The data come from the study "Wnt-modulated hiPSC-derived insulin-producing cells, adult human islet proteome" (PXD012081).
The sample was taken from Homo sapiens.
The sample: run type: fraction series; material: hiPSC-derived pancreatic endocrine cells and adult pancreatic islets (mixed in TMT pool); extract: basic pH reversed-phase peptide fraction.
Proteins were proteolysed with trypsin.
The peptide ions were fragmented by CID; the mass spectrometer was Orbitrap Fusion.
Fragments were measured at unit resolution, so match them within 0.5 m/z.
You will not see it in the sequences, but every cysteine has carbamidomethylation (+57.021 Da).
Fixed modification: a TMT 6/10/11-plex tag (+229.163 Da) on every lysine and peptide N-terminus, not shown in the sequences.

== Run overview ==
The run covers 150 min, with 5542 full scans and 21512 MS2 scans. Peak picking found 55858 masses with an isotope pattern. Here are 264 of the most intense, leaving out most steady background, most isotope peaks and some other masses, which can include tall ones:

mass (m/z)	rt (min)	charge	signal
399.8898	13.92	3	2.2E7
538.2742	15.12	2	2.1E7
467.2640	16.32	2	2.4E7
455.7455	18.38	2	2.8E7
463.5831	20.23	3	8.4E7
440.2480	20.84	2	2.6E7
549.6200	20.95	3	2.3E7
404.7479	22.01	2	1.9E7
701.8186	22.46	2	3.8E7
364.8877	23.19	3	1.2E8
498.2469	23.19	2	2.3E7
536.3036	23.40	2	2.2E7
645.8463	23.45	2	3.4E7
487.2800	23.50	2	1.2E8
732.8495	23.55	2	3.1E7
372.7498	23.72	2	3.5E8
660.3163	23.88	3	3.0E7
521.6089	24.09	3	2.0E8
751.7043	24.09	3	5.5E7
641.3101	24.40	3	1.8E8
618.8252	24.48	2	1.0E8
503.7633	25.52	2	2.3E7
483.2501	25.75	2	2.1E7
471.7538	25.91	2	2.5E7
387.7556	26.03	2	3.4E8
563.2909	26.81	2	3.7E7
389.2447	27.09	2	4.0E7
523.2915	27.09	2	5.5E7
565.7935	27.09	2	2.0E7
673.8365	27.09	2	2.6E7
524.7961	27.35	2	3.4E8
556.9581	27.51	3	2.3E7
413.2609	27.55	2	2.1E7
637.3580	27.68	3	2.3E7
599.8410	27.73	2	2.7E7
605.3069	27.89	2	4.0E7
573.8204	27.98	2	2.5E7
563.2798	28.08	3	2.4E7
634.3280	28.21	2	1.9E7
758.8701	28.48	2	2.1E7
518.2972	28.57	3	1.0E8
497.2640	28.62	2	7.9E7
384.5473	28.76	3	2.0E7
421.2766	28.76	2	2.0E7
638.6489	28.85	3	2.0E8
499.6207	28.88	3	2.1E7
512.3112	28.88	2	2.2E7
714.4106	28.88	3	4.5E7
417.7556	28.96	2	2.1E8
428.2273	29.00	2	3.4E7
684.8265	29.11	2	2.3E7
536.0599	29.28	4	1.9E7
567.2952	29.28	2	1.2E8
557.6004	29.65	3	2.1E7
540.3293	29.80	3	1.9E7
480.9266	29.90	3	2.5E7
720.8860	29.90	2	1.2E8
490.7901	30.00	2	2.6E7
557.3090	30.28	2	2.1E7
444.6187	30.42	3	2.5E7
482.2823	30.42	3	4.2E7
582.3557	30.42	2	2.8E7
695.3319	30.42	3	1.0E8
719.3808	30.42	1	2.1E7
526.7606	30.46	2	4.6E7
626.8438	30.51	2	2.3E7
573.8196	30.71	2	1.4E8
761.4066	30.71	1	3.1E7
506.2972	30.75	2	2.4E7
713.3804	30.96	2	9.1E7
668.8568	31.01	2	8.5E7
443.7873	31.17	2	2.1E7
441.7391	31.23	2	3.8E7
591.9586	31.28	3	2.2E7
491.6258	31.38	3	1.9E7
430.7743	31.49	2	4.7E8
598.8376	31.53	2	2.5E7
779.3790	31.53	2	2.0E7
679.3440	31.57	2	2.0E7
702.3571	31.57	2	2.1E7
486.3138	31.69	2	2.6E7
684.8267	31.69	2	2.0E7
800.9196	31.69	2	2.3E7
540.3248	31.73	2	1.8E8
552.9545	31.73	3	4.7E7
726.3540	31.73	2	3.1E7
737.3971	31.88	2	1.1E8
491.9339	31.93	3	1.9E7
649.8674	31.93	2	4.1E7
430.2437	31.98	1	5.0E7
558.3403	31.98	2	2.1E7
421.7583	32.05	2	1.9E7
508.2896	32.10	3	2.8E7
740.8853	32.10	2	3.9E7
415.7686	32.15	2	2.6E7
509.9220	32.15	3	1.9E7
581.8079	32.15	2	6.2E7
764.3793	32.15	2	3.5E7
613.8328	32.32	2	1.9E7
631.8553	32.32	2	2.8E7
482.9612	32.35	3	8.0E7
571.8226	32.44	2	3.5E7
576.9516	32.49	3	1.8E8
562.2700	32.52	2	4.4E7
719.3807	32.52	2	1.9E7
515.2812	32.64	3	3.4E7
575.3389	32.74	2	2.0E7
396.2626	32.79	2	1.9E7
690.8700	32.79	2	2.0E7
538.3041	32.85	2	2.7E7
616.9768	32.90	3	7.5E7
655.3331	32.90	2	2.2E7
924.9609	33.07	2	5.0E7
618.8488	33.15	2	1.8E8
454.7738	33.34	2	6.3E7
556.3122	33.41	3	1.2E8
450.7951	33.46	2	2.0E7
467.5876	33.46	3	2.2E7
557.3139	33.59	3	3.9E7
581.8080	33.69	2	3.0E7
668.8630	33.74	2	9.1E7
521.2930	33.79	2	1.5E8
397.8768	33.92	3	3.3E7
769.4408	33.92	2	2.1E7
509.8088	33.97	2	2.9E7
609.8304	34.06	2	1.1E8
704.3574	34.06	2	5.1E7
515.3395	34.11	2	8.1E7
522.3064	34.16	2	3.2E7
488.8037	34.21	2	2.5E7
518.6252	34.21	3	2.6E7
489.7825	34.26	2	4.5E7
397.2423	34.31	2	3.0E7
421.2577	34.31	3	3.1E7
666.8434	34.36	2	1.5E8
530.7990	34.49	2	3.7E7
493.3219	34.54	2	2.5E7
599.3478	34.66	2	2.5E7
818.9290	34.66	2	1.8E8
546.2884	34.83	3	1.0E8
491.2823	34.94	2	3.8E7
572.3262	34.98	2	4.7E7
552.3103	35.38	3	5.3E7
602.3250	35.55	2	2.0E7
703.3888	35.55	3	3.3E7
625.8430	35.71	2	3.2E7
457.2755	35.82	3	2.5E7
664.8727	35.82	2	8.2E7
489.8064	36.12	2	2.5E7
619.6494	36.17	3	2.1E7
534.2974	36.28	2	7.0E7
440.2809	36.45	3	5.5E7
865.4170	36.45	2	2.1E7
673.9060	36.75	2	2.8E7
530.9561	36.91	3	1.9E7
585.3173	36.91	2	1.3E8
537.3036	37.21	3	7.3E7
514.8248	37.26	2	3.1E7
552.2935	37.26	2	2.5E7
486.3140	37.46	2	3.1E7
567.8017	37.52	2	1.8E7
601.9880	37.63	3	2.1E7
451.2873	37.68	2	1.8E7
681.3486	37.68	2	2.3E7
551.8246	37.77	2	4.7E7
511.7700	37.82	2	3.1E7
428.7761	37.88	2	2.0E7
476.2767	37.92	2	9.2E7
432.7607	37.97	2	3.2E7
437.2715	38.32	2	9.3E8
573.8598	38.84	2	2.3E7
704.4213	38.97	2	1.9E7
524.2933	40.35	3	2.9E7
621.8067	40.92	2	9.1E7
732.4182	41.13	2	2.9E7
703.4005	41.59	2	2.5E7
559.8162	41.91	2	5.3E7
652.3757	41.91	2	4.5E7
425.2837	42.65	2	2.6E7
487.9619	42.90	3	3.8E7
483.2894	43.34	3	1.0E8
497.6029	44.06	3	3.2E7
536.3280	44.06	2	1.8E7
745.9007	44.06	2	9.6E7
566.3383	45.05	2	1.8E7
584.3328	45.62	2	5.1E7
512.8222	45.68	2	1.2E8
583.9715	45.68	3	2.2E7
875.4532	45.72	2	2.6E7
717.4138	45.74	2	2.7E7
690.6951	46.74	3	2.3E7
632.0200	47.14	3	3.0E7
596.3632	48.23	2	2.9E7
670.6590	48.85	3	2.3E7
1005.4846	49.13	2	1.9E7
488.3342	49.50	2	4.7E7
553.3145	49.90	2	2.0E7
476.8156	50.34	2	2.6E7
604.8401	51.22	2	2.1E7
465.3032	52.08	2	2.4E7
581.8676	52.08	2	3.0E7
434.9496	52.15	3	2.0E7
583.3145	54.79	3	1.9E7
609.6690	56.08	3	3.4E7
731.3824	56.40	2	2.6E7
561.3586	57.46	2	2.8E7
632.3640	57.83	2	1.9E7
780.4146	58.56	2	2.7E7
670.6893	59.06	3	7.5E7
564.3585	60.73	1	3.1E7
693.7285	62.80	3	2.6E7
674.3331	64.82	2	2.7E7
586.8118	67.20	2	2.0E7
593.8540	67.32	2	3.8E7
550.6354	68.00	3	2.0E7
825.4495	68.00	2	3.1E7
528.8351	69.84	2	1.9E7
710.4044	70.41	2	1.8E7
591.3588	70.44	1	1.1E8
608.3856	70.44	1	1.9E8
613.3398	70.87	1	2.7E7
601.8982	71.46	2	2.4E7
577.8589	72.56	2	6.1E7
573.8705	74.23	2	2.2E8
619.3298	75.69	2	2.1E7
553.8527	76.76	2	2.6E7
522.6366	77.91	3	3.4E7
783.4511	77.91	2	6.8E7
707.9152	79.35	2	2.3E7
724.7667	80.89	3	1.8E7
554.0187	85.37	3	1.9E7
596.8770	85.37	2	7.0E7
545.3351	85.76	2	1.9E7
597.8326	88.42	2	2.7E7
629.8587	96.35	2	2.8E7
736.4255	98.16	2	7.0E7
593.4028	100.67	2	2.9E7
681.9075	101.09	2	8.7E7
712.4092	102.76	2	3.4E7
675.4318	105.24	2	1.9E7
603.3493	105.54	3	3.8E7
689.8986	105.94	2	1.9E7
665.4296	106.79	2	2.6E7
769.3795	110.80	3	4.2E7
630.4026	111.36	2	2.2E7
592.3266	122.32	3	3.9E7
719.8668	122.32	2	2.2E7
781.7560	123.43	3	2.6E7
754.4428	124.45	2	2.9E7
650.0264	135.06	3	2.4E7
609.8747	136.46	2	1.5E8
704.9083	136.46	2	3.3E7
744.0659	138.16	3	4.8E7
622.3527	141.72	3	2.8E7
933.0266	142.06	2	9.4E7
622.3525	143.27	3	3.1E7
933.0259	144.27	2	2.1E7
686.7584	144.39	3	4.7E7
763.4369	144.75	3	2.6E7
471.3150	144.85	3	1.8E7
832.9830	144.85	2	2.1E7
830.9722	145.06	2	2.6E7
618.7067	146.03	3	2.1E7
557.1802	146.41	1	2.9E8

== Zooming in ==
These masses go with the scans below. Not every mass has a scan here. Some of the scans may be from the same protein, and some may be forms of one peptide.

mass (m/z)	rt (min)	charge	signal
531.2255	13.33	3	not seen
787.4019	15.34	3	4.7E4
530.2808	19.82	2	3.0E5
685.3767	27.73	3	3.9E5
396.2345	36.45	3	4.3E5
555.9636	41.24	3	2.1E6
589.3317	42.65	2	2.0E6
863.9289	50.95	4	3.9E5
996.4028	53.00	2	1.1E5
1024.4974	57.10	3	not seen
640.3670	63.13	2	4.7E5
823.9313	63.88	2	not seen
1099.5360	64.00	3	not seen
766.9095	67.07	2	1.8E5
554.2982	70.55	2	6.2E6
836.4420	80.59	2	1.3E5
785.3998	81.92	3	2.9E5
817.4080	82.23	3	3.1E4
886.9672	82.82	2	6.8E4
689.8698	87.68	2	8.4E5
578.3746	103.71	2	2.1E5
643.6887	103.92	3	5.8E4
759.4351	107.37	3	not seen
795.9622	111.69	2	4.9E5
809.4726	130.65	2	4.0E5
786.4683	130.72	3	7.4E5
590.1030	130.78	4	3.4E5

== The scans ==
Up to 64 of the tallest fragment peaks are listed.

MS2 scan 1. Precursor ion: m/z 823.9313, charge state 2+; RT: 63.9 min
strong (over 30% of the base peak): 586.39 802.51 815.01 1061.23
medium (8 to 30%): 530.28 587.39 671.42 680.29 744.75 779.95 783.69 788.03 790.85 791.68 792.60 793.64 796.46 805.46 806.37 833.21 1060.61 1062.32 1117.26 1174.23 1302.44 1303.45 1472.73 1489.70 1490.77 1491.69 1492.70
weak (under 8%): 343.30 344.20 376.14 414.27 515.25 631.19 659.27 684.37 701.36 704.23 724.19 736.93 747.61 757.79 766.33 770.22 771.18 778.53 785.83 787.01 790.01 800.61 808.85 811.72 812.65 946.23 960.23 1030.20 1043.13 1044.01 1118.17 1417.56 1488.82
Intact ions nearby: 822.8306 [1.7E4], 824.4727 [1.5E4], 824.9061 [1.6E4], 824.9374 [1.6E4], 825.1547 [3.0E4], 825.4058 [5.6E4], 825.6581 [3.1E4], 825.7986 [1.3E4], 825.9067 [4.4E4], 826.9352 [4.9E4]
Likeliest peptide: NGESSELDLQGIR
How sure: 0.99
From: Protein canopy homolog 2 (CNPY2, Q9Y2B0)
Identified fragments: 586.39 (y5), 701.36 (y6), 1030.20 (y9), 1117.26 (y10), 1303.45 (y12), 344.20 (b1), 530.28 (b3), 704.23 (b5), 833.21 (b6), 946.23 (b7), 1061.23 (b8), 1174.23 (b9), 1302.44 (b10), 1472.73 (b12), 815.01 (precursor-H2O++), 587.39 (y5 M+1), 1062.32 (b8 M+1), 1118.17 (y10 M+1)

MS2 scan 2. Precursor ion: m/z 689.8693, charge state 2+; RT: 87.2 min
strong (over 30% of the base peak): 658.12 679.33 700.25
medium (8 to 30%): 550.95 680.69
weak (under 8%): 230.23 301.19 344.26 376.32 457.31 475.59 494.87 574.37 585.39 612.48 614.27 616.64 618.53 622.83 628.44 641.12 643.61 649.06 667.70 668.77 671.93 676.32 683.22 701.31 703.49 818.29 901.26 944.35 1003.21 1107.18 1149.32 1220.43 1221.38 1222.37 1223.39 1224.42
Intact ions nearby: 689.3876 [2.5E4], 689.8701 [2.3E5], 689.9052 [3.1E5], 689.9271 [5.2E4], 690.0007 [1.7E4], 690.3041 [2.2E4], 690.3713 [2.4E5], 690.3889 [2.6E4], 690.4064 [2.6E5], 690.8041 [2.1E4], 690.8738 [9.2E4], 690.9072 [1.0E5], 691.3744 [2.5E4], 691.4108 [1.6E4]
Likeliest peptide: NLQDPFYPR
How sure: 0.99
From: Transcription elongation factor A protein-like 2 (TCEAL2, Q9H3H9) (or a close relative)
Identified fragments: 679.33 (y5), 457.31 (b2), 585.39 (b3), 700.25 (b4), 680.69 (precursor-H2O++), 701.31 (b4 M+1)

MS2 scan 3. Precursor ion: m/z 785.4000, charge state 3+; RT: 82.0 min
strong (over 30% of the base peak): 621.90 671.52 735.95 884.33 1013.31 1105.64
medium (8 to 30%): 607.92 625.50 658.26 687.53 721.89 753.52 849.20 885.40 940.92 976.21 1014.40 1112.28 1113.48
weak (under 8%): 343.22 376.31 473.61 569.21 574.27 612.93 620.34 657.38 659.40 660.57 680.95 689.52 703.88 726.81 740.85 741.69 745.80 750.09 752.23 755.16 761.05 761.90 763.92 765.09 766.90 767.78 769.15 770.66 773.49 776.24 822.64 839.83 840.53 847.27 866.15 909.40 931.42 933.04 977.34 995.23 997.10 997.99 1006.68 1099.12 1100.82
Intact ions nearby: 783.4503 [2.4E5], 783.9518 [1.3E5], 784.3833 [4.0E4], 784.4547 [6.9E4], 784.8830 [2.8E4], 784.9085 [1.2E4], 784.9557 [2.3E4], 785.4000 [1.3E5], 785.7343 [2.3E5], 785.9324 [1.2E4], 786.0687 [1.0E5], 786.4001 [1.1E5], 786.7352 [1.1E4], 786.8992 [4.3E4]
Likeliest peptide: GVSTLCEEHVEPETTLPAR
How sure: 0.99
From: Lysine-rich nucleolar protein 1 (KNOP1, Q1ED39)
Identified fragments: 658.26 (y6), 884.33 (y8), 1013.31 (y9), 1112.28 (y10), 625.50 (y11++), 574.27 (b4), 687.53 (b5), 847.27 (b6), 1105.64 (b8), 621.90 (b9++), 671.52 (b10++), 735.95 (b11++), 849.20 (b13++), 940.92 (b15-H2O++), 976.21 (b7 or y17-H2O++), 659.40 (y6 M+1), 885.40 (y8 M+1), 1014.40 (y9 M+1), 1113.48 (y10 M+1)

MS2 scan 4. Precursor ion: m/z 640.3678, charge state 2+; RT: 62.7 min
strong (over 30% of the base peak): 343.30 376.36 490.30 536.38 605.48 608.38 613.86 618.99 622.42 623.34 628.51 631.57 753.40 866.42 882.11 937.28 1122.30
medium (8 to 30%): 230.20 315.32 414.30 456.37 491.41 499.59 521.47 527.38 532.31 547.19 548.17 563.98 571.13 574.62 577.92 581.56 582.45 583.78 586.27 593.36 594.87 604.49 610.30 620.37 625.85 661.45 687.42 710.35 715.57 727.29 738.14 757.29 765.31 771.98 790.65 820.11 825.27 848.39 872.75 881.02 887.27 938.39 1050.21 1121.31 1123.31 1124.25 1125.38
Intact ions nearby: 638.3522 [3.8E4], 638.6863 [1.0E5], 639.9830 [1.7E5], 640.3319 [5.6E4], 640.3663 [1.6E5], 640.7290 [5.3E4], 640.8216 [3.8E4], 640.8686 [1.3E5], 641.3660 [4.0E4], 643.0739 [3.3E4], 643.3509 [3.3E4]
Likeliest peptide: LALCGCK
How sure: 0.99
From: Small subunit processome component 20 homolog (UTP20, O75691)
Identified fragments: 376.36 (y1), 536.38 (y2), 593.36 (y3), 753.40 (y4), 866.42 (y5), 343.30 (b1), 414.30 (b2), 527.38 (b3), 687.42 (b4), 315.32 (a1), 631.57 (precursor-H2O++)

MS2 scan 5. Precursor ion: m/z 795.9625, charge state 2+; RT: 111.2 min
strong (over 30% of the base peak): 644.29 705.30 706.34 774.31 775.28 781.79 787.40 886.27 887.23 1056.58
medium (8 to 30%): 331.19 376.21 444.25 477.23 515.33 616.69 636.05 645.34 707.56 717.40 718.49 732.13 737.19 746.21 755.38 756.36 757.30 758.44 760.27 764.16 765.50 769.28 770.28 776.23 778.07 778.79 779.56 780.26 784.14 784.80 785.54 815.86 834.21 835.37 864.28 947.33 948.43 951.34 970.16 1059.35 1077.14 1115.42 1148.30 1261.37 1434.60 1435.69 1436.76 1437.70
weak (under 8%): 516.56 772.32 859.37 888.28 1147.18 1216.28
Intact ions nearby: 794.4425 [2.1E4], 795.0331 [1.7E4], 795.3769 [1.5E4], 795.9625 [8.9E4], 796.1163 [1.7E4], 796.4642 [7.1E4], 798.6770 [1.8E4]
Likeliest peptide: TIAELEPMTK
How sure: 0.99
From: V-set and immunoglobulin domain-containing protein 1 (VSIG1, Q86XK7)
Identified fragments: 376.21 (y1), 477.23 (y2), 705.30 (y4), 834.21 (y5), 947.33 (y6), 331.19 (b1), 444.25 (b2), 515.33 (b3), 644.29 (b4), 757.30 (b5), 886.27 (b6), 1059.35 (y7-NH3)

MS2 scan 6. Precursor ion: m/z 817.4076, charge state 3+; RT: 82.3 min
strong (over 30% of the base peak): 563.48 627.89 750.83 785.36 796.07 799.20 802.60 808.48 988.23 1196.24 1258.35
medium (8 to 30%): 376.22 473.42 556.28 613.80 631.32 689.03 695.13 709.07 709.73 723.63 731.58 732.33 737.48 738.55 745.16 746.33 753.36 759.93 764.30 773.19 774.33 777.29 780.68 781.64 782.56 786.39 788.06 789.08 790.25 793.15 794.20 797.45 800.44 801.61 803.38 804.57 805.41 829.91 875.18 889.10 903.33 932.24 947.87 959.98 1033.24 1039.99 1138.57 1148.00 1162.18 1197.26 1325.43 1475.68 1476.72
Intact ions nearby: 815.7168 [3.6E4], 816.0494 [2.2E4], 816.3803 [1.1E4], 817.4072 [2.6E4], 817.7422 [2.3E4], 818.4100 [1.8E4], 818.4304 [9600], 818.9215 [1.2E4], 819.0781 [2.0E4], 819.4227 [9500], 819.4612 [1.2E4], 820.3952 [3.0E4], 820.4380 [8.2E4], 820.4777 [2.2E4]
Likeliest peptide: GLNGACSVHEYTGTFAGQPVR
How sure: 0.99
From: DNA topoisomerase 3-beta-1 (TOP3B, O95985)
Identified fragments: 556.28 (y5), 774.33 (y7), 875.18 (y8), 932.24 (y9), 1033.24 (y10), 1196.24 (y11), 1325.43 (y12), 731.58 (y13++), 889.10 (b7), 988.23 (b8), 563.48 (b9++), 627.89 (b10++), 709.07 (b11++), 759.93 (b12++), 788.06 (b13++), 947.87 (b16++), 1138.57 (b20++), 750.83 (b12-H2O++), 903.33 (b15-H2O++), 1197.26 (y11 M+1)

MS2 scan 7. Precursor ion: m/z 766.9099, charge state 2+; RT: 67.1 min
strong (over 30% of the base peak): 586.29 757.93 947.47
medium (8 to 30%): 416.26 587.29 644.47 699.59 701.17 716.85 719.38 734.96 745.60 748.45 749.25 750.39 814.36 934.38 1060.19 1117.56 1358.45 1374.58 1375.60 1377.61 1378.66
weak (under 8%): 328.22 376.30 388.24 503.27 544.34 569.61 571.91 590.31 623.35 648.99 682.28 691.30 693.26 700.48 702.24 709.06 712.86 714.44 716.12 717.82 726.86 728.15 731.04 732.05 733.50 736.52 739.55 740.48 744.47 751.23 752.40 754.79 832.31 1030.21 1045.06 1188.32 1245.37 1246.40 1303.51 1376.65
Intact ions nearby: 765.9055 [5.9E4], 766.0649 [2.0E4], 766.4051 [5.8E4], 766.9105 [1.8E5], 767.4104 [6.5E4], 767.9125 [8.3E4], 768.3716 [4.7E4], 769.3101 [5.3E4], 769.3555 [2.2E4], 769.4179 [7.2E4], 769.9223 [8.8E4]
Against scan 1, the neutral mass is about 114.04 Da lighter. Shared peaks include that scan's y5 and y10. Shifted by that mass: scan 1's b3 to 416.26 (b2 here), b5 to 590.31 (b4 here), b6 to 719.38 (b5 here), b7 to 832.31 (b6 here), b8 to 947.47 (b7 here).
Likeliest peptide: GESSELDLQGIR
How sure: 0.99
From: Protein canopy homolog 2 (CNPY2, Q9Y2B0)
Identified fragments: 586.29 (y5), 814.36 (y7), 1117.56 (y10), 416.26 (b2), 503.27 (b3), 590.31 (b4), 719.38 (b5), 832.31 (b6), 947.47 (b7), 1245.37 (b10), 1358.45 (b11), 328.22 (y3-NH3), 388.24 (a2), 691.30 (a5), 701.17 (y6 or b5-H2O), 757.93 (precursor-H2O++), 587.29 (y5 M+1), 1246.40 (b10 M+1)

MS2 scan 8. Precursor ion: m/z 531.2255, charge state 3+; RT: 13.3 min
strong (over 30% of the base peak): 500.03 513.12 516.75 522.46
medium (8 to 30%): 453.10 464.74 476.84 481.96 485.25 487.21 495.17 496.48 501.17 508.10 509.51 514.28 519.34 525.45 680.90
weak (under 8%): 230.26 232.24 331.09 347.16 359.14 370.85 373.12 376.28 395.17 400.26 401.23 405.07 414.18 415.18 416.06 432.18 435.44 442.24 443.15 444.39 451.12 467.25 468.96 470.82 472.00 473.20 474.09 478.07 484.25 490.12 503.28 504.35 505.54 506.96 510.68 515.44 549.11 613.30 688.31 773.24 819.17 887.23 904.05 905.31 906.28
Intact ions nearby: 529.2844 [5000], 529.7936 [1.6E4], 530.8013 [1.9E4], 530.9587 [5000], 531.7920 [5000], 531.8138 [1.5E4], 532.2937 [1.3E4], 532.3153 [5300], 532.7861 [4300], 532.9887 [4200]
Likeliest peptide: CSPNMCEHDGR
How sure: 0.99
From: Contactin-associated protein 1 (CNTNAP1, P78357)
Identified fragments: 232.24 (y2), 347.16 (y3), 484.25 (y4), 613.30 (y5), 773.24 (y6), 453.10 (y7++), 509.51 (y8++), 688.31 (b4), 680.90 (b9++), 525.45 (precursor-H2O+++)

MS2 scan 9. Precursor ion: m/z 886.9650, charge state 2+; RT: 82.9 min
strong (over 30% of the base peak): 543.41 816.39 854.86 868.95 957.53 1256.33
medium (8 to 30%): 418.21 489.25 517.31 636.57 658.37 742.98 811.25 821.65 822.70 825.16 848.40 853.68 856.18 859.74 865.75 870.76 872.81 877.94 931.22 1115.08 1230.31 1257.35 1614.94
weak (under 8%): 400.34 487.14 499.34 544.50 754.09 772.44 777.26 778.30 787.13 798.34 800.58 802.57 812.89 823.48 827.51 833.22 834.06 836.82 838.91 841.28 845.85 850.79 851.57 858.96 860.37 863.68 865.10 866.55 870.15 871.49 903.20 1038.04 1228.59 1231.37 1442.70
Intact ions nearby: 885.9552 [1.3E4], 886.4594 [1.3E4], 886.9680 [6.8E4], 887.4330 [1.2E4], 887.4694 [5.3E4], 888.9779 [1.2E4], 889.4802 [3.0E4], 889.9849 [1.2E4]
Likeliest peptide: TSVPSDSPDDIAALR
How sure: 0.99
From: Leucine--tRNA ligase, cytoplasmic (LARS1, Q9P2J5)
Identified fragments: 543.41 (y5), 658.37 (y6), 957.53 (y9), 1256.33 (y12), 1442.70 (y14), 418.21 (b2), 517.31 (b3), 816.39 (b6), 1230.31 (b10), 400.34 (b2-H2O), 499.34 (b3-H2O), 798.34 (b6-H2O), 489.25 (a3), 877.94 (precursor-H2O++), 544.50 (y5 M+1), 1231.37 (b10 M+1), 1257.35 (y12 M+1)

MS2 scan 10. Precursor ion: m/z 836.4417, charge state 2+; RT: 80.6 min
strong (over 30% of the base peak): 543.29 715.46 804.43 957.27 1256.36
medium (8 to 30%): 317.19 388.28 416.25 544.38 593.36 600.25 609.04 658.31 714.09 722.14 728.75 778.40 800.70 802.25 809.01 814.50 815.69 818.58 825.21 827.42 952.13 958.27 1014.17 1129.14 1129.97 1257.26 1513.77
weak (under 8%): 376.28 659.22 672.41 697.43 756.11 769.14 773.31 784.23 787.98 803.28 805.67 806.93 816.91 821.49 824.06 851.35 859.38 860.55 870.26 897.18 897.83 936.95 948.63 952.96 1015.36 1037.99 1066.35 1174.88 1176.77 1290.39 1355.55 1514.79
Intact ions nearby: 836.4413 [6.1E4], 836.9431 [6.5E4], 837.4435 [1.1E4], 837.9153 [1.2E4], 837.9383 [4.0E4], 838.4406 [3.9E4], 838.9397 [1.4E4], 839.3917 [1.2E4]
Relative to scan 9, the neutral mass is about 101.05 Da lighter. Recurring here: that scan's y5, y6, y9 and y12. Shifted by that mass: that scan's b2 to 317.19 (b1 here), b3 to 416.25 (b2 here), b6 to 715.46 (b5 here).
Likeliest peptide: SVPSDSPDDIAALR
How sure: 0.99
From: Leucine--tRNA ligase, cytoplasmic (LARS1, Q9P2J5)
Identified fragments: 543.29 (y5), 658.31 (y6), 773.31 (y7), 870.26 (y8), 957.27 (y9), 1256.36 (y12), 1355.55 (y13), 317.19 (b1), 416.25 (b2), 600.25 (b4), 715.46 (b5), 802.25 (b6), 1014.17 (b8), 697.43 (b5-H2O), 784.23 (b6-H2O), 388.28 (a2), 827.42 (precursor-H2O++), 544.38 (y5 M+1), 659.22 (y6 M+1), 803.28 (b6 M+1), 958.27 (y9 M+1), 1015.36 (b8 M+1), 1257.26 (y12 M+1)

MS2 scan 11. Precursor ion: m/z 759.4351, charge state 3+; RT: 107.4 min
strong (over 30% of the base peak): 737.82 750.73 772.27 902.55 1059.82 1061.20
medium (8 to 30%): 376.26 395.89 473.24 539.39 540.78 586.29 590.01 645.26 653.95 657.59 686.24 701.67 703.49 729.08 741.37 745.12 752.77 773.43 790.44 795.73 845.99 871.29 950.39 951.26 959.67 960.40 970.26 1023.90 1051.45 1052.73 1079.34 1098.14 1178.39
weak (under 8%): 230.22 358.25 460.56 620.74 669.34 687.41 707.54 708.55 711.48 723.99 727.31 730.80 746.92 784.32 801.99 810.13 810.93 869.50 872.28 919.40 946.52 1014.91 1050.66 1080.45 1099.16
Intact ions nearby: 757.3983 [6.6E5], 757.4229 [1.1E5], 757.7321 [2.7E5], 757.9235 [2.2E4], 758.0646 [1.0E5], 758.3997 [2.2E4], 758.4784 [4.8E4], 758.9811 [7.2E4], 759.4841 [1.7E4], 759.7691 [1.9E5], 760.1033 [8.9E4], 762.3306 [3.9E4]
Likeliest peptide: QDLADVVQVCEGKK
How sure: 0.99
From: Cytoplasmic dynein 1 heavy chain 1 (DYNC1H1, Q14204)
Identified fragments: 376.26 (y1), 790.44 (y3), 395.89 (y3++), 919.40 (y4), 1079.34 (y5), 1178.39 (y6), 653.95 (y7++), 703.49 (y8++), 752.77 (y9++), 845.99 (y11++), 902.55 (y12++), 960.40 (y13++), 473.24 (b2), 586.29 (b3), 871.29 (b6), 970.26 (b7), 772.27 (b5 or b12++), 951.26 (b13++ or y13-H2O++), 872.28 (b6 M+1)

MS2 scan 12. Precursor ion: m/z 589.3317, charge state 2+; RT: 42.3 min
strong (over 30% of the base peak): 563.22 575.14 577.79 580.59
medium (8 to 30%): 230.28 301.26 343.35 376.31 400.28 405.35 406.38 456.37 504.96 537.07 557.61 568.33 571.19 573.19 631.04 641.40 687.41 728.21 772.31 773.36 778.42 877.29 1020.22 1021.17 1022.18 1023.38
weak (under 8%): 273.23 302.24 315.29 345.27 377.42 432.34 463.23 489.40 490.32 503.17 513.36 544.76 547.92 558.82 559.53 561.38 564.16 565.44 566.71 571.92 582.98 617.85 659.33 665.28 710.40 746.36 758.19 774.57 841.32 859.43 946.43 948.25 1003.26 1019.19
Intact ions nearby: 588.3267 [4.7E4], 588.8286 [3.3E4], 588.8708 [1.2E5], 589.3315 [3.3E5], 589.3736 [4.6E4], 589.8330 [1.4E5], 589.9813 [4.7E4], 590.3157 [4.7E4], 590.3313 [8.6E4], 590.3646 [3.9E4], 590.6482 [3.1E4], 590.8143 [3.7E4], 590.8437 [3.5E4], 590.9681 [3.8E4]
Likeliest peptide: AVLQSMSGR
How sure: 0.90
From: Chromodomain-helicase-DNA-binding protein 7 (CHD7, Q9P2D1) (or a close relative)
Identified fragments: 537.07 (y5), 665.28 (y6), 778.42 (y7), 877.29 (y8), 301.26 (b1), 400.28 (b2), 513.36 (b3), 641.40 (b4), 728.21 (b5), 946.43 (b7), 432.34 (y4-H2O), 710.40 (b5-H2O), 273.23 (a1), 580.59 (precursor-H2O++)

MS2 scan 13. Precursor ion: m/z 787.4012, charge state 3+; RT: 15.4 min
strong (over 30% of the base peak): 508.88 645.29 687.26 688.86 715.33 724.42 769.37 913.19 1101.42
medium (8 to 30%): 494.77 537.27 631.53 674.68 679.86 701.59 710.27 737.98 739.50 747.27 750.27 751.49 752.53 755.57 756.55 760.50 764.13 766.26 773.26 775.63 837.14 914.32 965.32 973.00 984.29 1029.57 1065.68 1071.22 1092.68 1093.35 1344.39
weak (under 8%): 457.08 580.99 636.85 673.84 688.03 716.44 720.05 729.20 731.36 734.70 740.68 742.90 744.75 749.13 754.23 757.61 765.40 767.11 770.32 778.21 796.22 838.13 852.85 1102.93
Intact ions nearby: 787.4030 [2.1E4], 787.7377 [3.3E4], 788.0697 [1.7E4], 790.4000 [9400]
Likeliest peptide: GEKNEGSESAPEGQAQQR
How sure: 0.99
From: Y-box-binding protein 1 (YBX1, P67809)
Identified fragments: 687.26 (y6), 913.19 (y8), 457.08 (y8++), 984.29 (y9), 1071.22 (y10), 1344.39 (y13), 973.00 (y16++), 773.26 (b3), 508.88 (b5++), 537.27 (b6++), 645.29 (b8++), 688.86 (b9++), 724.42 (b10++), 837.14 (b12++), 965.32 (b15++), 1029.57 (b16++), 1093.35 (b17++), 679.86 (b9-H2O++), 715.33 (b10-H2O++), 914.32 (y8 M+1)

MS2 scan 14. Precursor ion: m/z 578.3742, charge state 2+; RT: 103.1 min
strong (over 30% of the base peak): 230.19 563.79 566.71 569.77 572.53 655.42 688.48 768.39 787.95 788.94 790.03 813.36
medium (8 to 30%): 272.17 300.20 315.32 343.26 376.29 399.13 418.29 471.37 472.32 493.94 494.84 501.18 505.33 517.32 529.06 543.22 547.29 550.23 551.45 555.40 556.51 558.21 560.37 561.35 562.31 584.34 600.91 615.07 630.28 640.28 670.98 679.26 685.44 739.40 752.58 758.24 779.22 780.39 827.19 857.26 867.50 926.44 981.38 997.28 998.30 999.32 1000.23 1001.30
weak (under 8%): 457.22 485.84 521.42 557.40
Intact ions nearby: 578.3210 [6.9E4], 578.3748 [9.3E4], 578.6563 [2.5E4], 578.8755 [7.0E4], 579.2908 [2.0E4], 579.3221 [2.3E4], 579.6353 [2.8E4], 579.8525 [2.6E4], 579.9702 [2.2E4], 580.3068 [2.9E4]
Likeliest peptide: LQLALVNR
How sure: 0.99
From: Histone-lysine N-methyltransferase SETMAR (SETMAR, Q53H47)
Identified fragments: 501.18 (y4), 572.53 (y5), 685.44 (y6), 813.36 (y7), 343.26 (b1), 471.37 (b2), 584.34 (b3), 655.42 (b4), 768.39 (b5), 867.50 (b6), 272.17 (y2-NH3), 315.32 (a1), 472.32 (b2 M+1)

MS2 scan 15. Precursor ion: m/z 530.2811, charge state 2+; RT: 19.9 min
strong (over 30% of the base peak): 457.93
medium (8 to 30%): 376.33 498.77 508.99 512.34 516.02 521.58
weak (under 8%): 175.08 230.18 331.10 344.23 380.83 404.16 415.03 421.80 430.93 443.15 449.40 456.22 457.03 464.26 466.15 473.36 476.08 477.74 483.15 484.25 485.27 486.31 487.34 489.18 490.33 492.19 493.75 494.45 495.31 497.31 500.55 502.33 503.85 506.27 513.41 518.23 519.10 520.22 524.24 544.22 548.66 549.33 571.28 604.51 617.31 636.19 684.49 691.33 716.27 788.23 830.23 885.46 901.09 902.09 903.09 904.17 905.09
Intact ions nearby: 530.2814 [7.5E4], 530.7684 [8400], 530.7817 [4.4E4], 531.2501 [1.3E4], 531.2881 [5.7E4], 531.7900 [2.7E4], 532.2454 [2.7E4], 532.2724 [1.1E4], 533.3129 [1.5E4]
Likeliest peptide: unknown

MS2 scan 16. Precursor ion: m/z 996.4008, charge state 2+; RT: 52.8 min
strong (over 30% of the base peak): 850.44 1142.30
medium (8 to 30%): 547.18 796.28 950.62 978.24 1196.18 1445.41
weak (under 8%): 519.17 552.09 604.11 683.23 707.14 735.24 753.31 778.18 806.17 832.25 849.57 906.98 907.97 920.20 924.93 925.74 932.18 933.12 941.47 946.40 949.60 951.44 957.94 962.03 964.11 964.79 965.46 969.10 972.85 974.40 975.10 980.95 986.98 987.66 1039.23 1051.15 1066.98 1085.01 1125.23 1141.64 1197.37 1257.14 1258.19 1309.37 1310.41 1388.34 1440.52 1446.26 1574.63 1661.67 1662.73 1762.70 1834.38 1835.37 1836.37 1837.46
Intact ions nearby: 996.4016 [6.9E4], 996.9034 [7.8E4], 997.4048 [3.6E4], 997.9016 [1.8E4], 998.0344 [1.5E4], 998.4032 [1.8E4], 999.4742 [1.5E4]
Likeliest peptide: TSEGMDGCELMCCGR
How sure: 0.99
From: Protein Wnt-5b (WNT5B, Q9H1J7) (or a close relative)
Identified fragments: 552.09 (y4), 683.23 (y5), 796.28 (y6), 1142.30 (y9), 1388.34 (y11), 1445.41 (y12), 1574.63 (y13), 1661.67 (y14), 547.18 (b3), 604.11 (b4), 735.24 (b5), 850.44 (b6), 1196.18 (b9), 1309.37 (b10), 1440.52 (b11), 778.18 (y6-H2O), 1125.23 (y9-NH3), 832.25 (b6-H2O), 519.17 (a3), 707.14 (a5), 1197.37 (b9 M+1), 1310.41 (b10 M+1), 1446.26 (y12 M+1), 1662.73 (y14 M+1)

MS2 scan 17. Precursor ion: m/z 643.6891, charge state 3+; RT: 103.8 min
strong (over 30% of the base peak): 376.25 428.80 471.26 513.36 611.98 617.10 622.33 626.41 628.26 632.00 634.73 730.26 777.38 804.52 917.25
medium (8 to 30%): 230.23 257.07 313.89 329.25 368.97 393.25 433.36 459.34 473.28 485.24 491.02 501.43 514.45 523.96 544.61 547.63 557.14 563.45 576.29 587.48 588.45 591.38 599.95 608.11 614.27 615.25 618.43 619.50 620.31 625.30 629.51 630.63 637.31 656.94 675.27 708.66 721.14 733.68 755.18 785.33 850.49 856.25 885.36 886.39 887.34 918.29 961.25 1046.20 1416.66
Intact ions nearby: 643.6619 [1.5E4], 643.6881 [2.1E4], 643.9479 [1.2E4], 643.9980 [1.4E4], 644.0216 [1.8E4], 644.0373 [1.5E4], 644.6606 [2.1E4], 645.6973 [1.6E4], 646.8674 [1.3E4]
Likeliest peptide: VMSQEIQ[Deamidated]EQLHK
How sure: 0.60
Other candidates: VMSQEIQEQ[Deamidated]LHK, probability 0.40
The doubt is over which residue is modified.
From: Cytoplasmic dynein 1 heavy chain 1 (DYNC1H1, Q14204)
Identified fragments, taking the likeliest candidate: 376.25 (y1), 513.36 (y2), 626.41 (y3), 313.89 (y3++), 563.45 (y7++), 628.26 (y8++), 329.25 (b1), 675.27 (b4), 804.52 (b5), 917.25 (b6), 459.34 (b6++), 523.96 (b7++), 1416.66 (b10), 777.38 (b11++), 514.45 (y2 M+1), 918.29 (b6 M+1)

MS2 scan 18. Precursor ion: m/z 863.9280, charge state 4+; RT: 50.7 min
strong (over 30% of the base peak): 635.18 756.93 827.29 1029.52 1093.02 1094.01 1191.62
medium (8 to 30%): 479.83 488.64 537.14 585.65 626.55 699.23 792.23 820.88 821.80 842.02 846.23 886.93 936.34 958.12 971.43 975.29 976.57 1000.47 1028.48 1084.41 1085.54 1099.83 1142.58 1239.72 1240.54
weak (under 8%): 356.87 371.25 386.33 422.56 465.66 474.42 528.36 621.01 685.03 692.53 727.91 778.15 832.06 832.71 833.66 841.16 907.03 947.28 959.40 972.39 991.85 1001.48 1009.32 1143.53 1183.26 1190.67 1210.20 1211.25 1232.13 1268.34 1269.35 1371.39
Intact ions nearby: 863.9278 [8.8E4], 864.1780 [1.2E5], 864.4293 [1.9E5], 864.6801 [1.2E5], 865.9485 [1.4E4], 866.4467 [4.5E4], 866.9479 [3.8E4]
Likeliest peptide: RPQYSNPPVQGEVMEGADNQGAGEQGRPVR
How sure: 0.99
From: Y-box-binding protein 1 (YBX1, P67809)
Identified fragments: 371.25 (y3), 356.87 (y6++), 692.53 (y13++), 820.88 (y16++), 936.34 (y18++), 1142.58 (y22++), 1239.72 (y24++), 386.33 (b1), 975.29 (b6), 488.64 (b6++), 537.14 (b7++), 699.23 (b10++), 792.23 (b12++), 907.03 (b14++), 971.43 (b15++), 1371.39 (b24++), 1028.48 (b27+++), 1094.01 (b29+++), 635.18 (b9++ or y12++), 1000.47 (y19++ or b16++), 1093.02 (y21++ or b18++)

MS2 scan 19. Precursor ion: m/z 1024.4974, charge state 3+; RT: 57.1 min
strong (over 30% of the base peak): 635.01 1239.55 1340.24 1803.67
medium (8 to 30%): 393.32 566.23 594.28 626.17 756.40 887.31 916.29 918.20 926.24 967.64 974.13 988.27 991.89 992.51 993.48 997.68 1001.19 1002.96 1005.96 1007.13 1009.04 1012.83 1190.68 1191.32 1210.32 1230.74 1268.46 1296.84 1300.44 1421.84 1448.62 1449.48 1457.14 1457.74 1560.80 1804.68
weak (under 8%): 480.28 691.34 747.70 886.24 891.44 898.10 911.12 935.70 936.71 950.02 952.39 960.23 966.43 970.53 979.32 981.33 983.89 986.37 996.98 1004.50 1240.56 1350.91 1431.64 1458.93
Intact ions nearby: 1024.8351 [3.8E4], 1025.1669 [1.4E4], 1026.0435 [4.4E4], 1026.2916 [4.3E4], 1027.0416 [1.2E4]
Likeliest peptide: YSNPPVQGEVMEGADNQGAGEQGRPVR
How sure: 0.99
From: Y-box-binding protein 1 (YBX1, P67809)
Identified fragments: 1268.46 (y12), 635.01 (y12++), 756.40 (y15++), 886.24 (y17++), 935.70 (y18++), 1190.68 (y23++), 1239.55 (y24++), 1296.84 (y25++), 1340.24 (y26++), 393.32 (b1), 480.28 (b2), 594.28 (b3), 691.34 (b4), 887.31 (b6), 1300.44 (b10), 1431.64 (b11), 1560.80 (b12), 1803.67 (b15), 1350.91 (b24++), 952.39 (y9-NH3), 566.23 (a3 or y5-H2O), 1804.68 (b15 M+1)

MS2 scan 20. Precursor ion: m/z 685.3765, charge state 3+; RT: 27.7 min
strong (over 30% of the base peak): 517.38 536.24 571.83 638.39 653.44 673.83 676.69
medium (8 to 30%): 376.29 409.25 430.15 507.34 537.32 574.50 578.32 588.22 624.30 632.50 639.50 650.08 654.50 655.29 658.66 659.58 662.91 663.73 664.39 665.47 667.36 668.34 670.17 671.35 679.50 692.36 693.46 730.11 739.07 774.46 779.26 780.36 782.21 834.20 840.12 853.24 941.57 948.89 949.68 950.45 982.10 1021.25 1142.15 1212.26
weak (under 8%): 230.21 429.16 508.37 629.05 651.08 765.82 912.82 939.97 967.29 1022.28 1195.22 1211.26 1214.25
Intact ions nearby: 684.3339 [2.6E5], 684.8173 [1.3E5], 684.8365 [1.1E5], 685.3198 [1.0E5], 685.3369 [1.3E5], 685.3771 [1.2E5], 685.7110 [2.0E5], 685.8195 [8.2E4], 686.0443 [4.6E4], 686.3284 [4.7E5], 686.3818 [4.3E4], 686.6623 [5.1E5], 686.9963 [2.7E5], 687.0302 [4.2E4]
Likeliest peptide: KTETDNQSNAMK
How sure: 0.99
From: Terminal uridylyltransferase 4 (TUT4, Q5TAX3)
Identified fragments: 376.29 (y1), 507.34 (y2), 578.32 (y3), 692.36 (y4), 779.26 (y5), 409.25 (b3++), 517.38 (b5++), 574.50 (b6++), 638.39 (b7++), 739.07 (b9++), 774.46 (b10++), 840.12 (b11++), 679.50 (precursor-H2O+++), 508.37 (y2 M+1), 780.36 (y5 M+1)

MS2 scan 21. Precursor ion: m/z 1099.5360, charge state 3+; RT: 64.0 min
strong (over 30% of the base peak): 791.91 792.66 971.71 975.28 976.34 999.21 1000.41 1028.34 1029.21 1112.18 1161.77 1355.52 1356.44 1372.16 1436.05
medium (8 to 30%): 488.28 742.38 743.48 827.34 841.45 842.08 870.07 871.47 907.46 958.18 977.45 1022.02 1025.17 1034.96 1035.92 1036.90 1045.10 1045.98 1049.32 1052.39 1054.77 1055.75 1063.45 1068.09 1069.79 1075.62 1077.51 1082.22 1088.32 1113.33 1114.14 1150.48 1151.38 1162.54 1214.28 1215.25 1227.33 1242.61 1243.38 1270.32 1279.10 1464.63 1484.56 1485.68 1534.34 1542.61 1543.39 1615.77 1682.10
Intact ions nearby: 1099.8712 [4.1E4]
Against scan 18, this peptide measures about 156.10 Da lighter. Recurring here: that scan's b6, b6++, b12++, b15++ and b27+++. Moved by the same mass, divided by the ion's charge: that scan's y24++ to 1161.77 (y23++ here).
Likeliest peptide: RPQYSNPPVQGEVMEGADNQGAGEQGRPV
How sure: 0.90
From: Y-box-binding protein 1 (YBX1, P67809)
Identified fragments: 870.07 (y9), 1112.18 (y11), 1227.33 (y12), 1355.52 (y14), 1484.56 (y15), 1161.77 (y23++), 975.28 (b6), 488.28 (b6++), 791.91 (b12++), 841.45 (b13++), 971.71 (b15++), 1000.41 (b16++), 1035.92 (b17++), 1214.28 (b20++), 1242.61 (b21++), 1028.34 (b27+++), 1113.33 (y11 M+1), 1356.44 (y14 M+1), 1485.68 (y15 M+1)

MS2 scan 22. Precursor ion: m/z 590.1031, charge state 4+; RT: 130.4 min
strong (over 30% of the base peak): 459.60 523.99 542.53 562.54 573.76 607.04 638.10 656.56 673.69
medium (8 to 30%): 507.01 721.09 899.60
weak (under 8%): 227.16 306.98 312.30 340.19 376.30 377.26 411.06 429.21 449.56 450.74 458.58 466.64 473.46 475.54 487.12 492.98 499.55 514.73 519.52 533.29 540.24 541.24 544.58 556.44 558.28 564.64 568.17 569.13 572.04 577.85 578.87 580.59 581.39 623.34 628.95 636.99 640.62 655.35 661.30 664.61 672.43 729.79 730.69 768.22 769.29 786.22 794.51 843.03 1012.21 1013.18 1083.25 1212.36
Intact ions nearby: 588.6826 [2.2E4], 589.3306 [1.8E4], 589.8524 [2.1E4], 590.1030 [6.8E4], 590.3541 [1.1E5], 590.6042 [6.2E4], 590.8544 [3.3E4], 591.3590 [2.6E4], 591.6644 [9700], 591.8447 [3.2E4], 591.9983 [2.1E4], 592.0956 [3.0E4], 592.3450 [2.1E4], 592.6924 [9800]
Likeliest peptide: GLSSVPEIAEVEPSKK
How sure: 0.99
From: Microtubule-associated protein 2 (MAP2, P11137)
Identified fragments: 376.30 (y1), 523.99 (y5++), 573.76 (y6++), 638.10 (y7++), 673.69 (y8++), 843.03 (y11++), 562.54 (y11+++), 507.01 (b8++), 542.53 (b9++), 607.04 (b10++), 656.56 (b11++), 655.35 (b5-H2O), 533.29 (b9-H2O++), 459.60 (y4++ or a3), 721.09 (b12++ or y9-H2O++), 899.60 (b7 or y4-H2O), 377.26 (y1 M+1)

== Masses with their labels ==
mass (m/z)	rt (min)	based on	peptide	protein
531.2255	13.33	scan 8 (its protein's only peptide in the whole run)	CSPNMCEHDGR	CNTNAP1 (rests on one peptide)
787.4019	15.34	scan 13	GEKNEGSESAPEGQAQQR	YBX1
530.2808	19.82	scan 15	no label	-
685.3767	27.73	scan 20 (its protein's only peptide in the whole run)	KTETDNQSNAMK	TUT4 (rests on one peptide)
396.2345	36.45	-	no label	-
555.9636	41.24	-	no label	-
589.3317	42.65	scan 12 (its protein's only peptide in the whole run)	AVLQSMSGR	CHD7 (or a close relative) (rests on one peptide)
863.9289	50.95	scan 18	RPQYSNPPVQGEVMEGADNQGAGEQGRPVR	YBX1
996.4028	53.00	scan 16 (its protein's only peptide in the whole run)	TSEGMDGCELMCCGR	WNT5B (or a close relative) (rests on one peptide)
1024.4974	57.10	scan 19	YSNPPVQGEVMEGADNQGAGEQGRPVR	YBX1
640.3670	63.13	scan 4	LALCGCK	UTP20
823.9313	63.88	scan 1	NGESSELDLQGIR	CNPY2
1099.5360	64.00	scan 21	RPQYSNPPVQGEVMEGADNQGAGEQGRPV	YBX1
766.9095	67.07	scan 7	GESSELDLQGIR	CNPY2
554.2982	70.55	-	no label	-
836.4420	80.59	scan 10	SVPSDSPDDIAALR	LARS1
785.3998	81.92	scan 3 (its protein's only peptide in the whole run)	GVSTLCEEHVEPETTLPAR	KNOP1 (rests on one peptide)
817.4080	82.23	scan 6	GLNGACSVHEYTGTFAGQPVR	TOP3B
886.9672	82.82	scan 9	TSVPSDSPDDIAALR	LARS1
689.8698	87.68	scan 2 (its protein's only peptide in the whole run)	NLQDPFYPR	TCEAL2 (or a close relative) (rests on one peptide)
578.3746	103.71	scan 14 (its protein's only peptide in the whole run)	LQLALVNR	SETMAR (rests on one peptide)
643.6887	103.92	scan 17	VMSQEIQ[Deamidated]EQLHK (site uncertain)	DYNC1H1
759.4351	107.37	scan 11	QDLADVVQVCEGKK	DYNC1H1
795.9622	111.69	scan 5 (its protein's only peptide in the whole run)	TIAELEPMTK	VSIG1 (rests on one peptide)
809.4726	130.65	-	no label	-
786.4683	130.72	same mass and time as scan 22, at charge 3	GLSSVPEIAEVEPSKK	MAP2
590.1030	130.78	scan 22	GLSSVPEIAEVEPSKK	MAP2

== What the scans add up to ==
- Scans 1 and 7: 2 peptides of Protein canopy homolog 2 (CNPY2, Q9Y2B0). These scans cover residues 112-124 of its 182 residues.
- Scans 9 and 10: 2 peptides of Leucine--tRNA ligase, cytoplasmic (LARS1, Q9P2J5). These scans cover residues 390-404 of its 1176 residues.
- Scans 11 and 17: 2 peptides of Cytoplasmic dynein 1 heavy chain 1 (DYNC1H1, Q14204). These scans cover residues 3255-3266 and 4429-4442 of its 4646 residues.
- Scans 13, 18, 19 and 21: 4 peptides of Y-box-binding protein 1 (YBX1, P67809). These scans cover residues 168-185 and 205-234 of its 324 residues.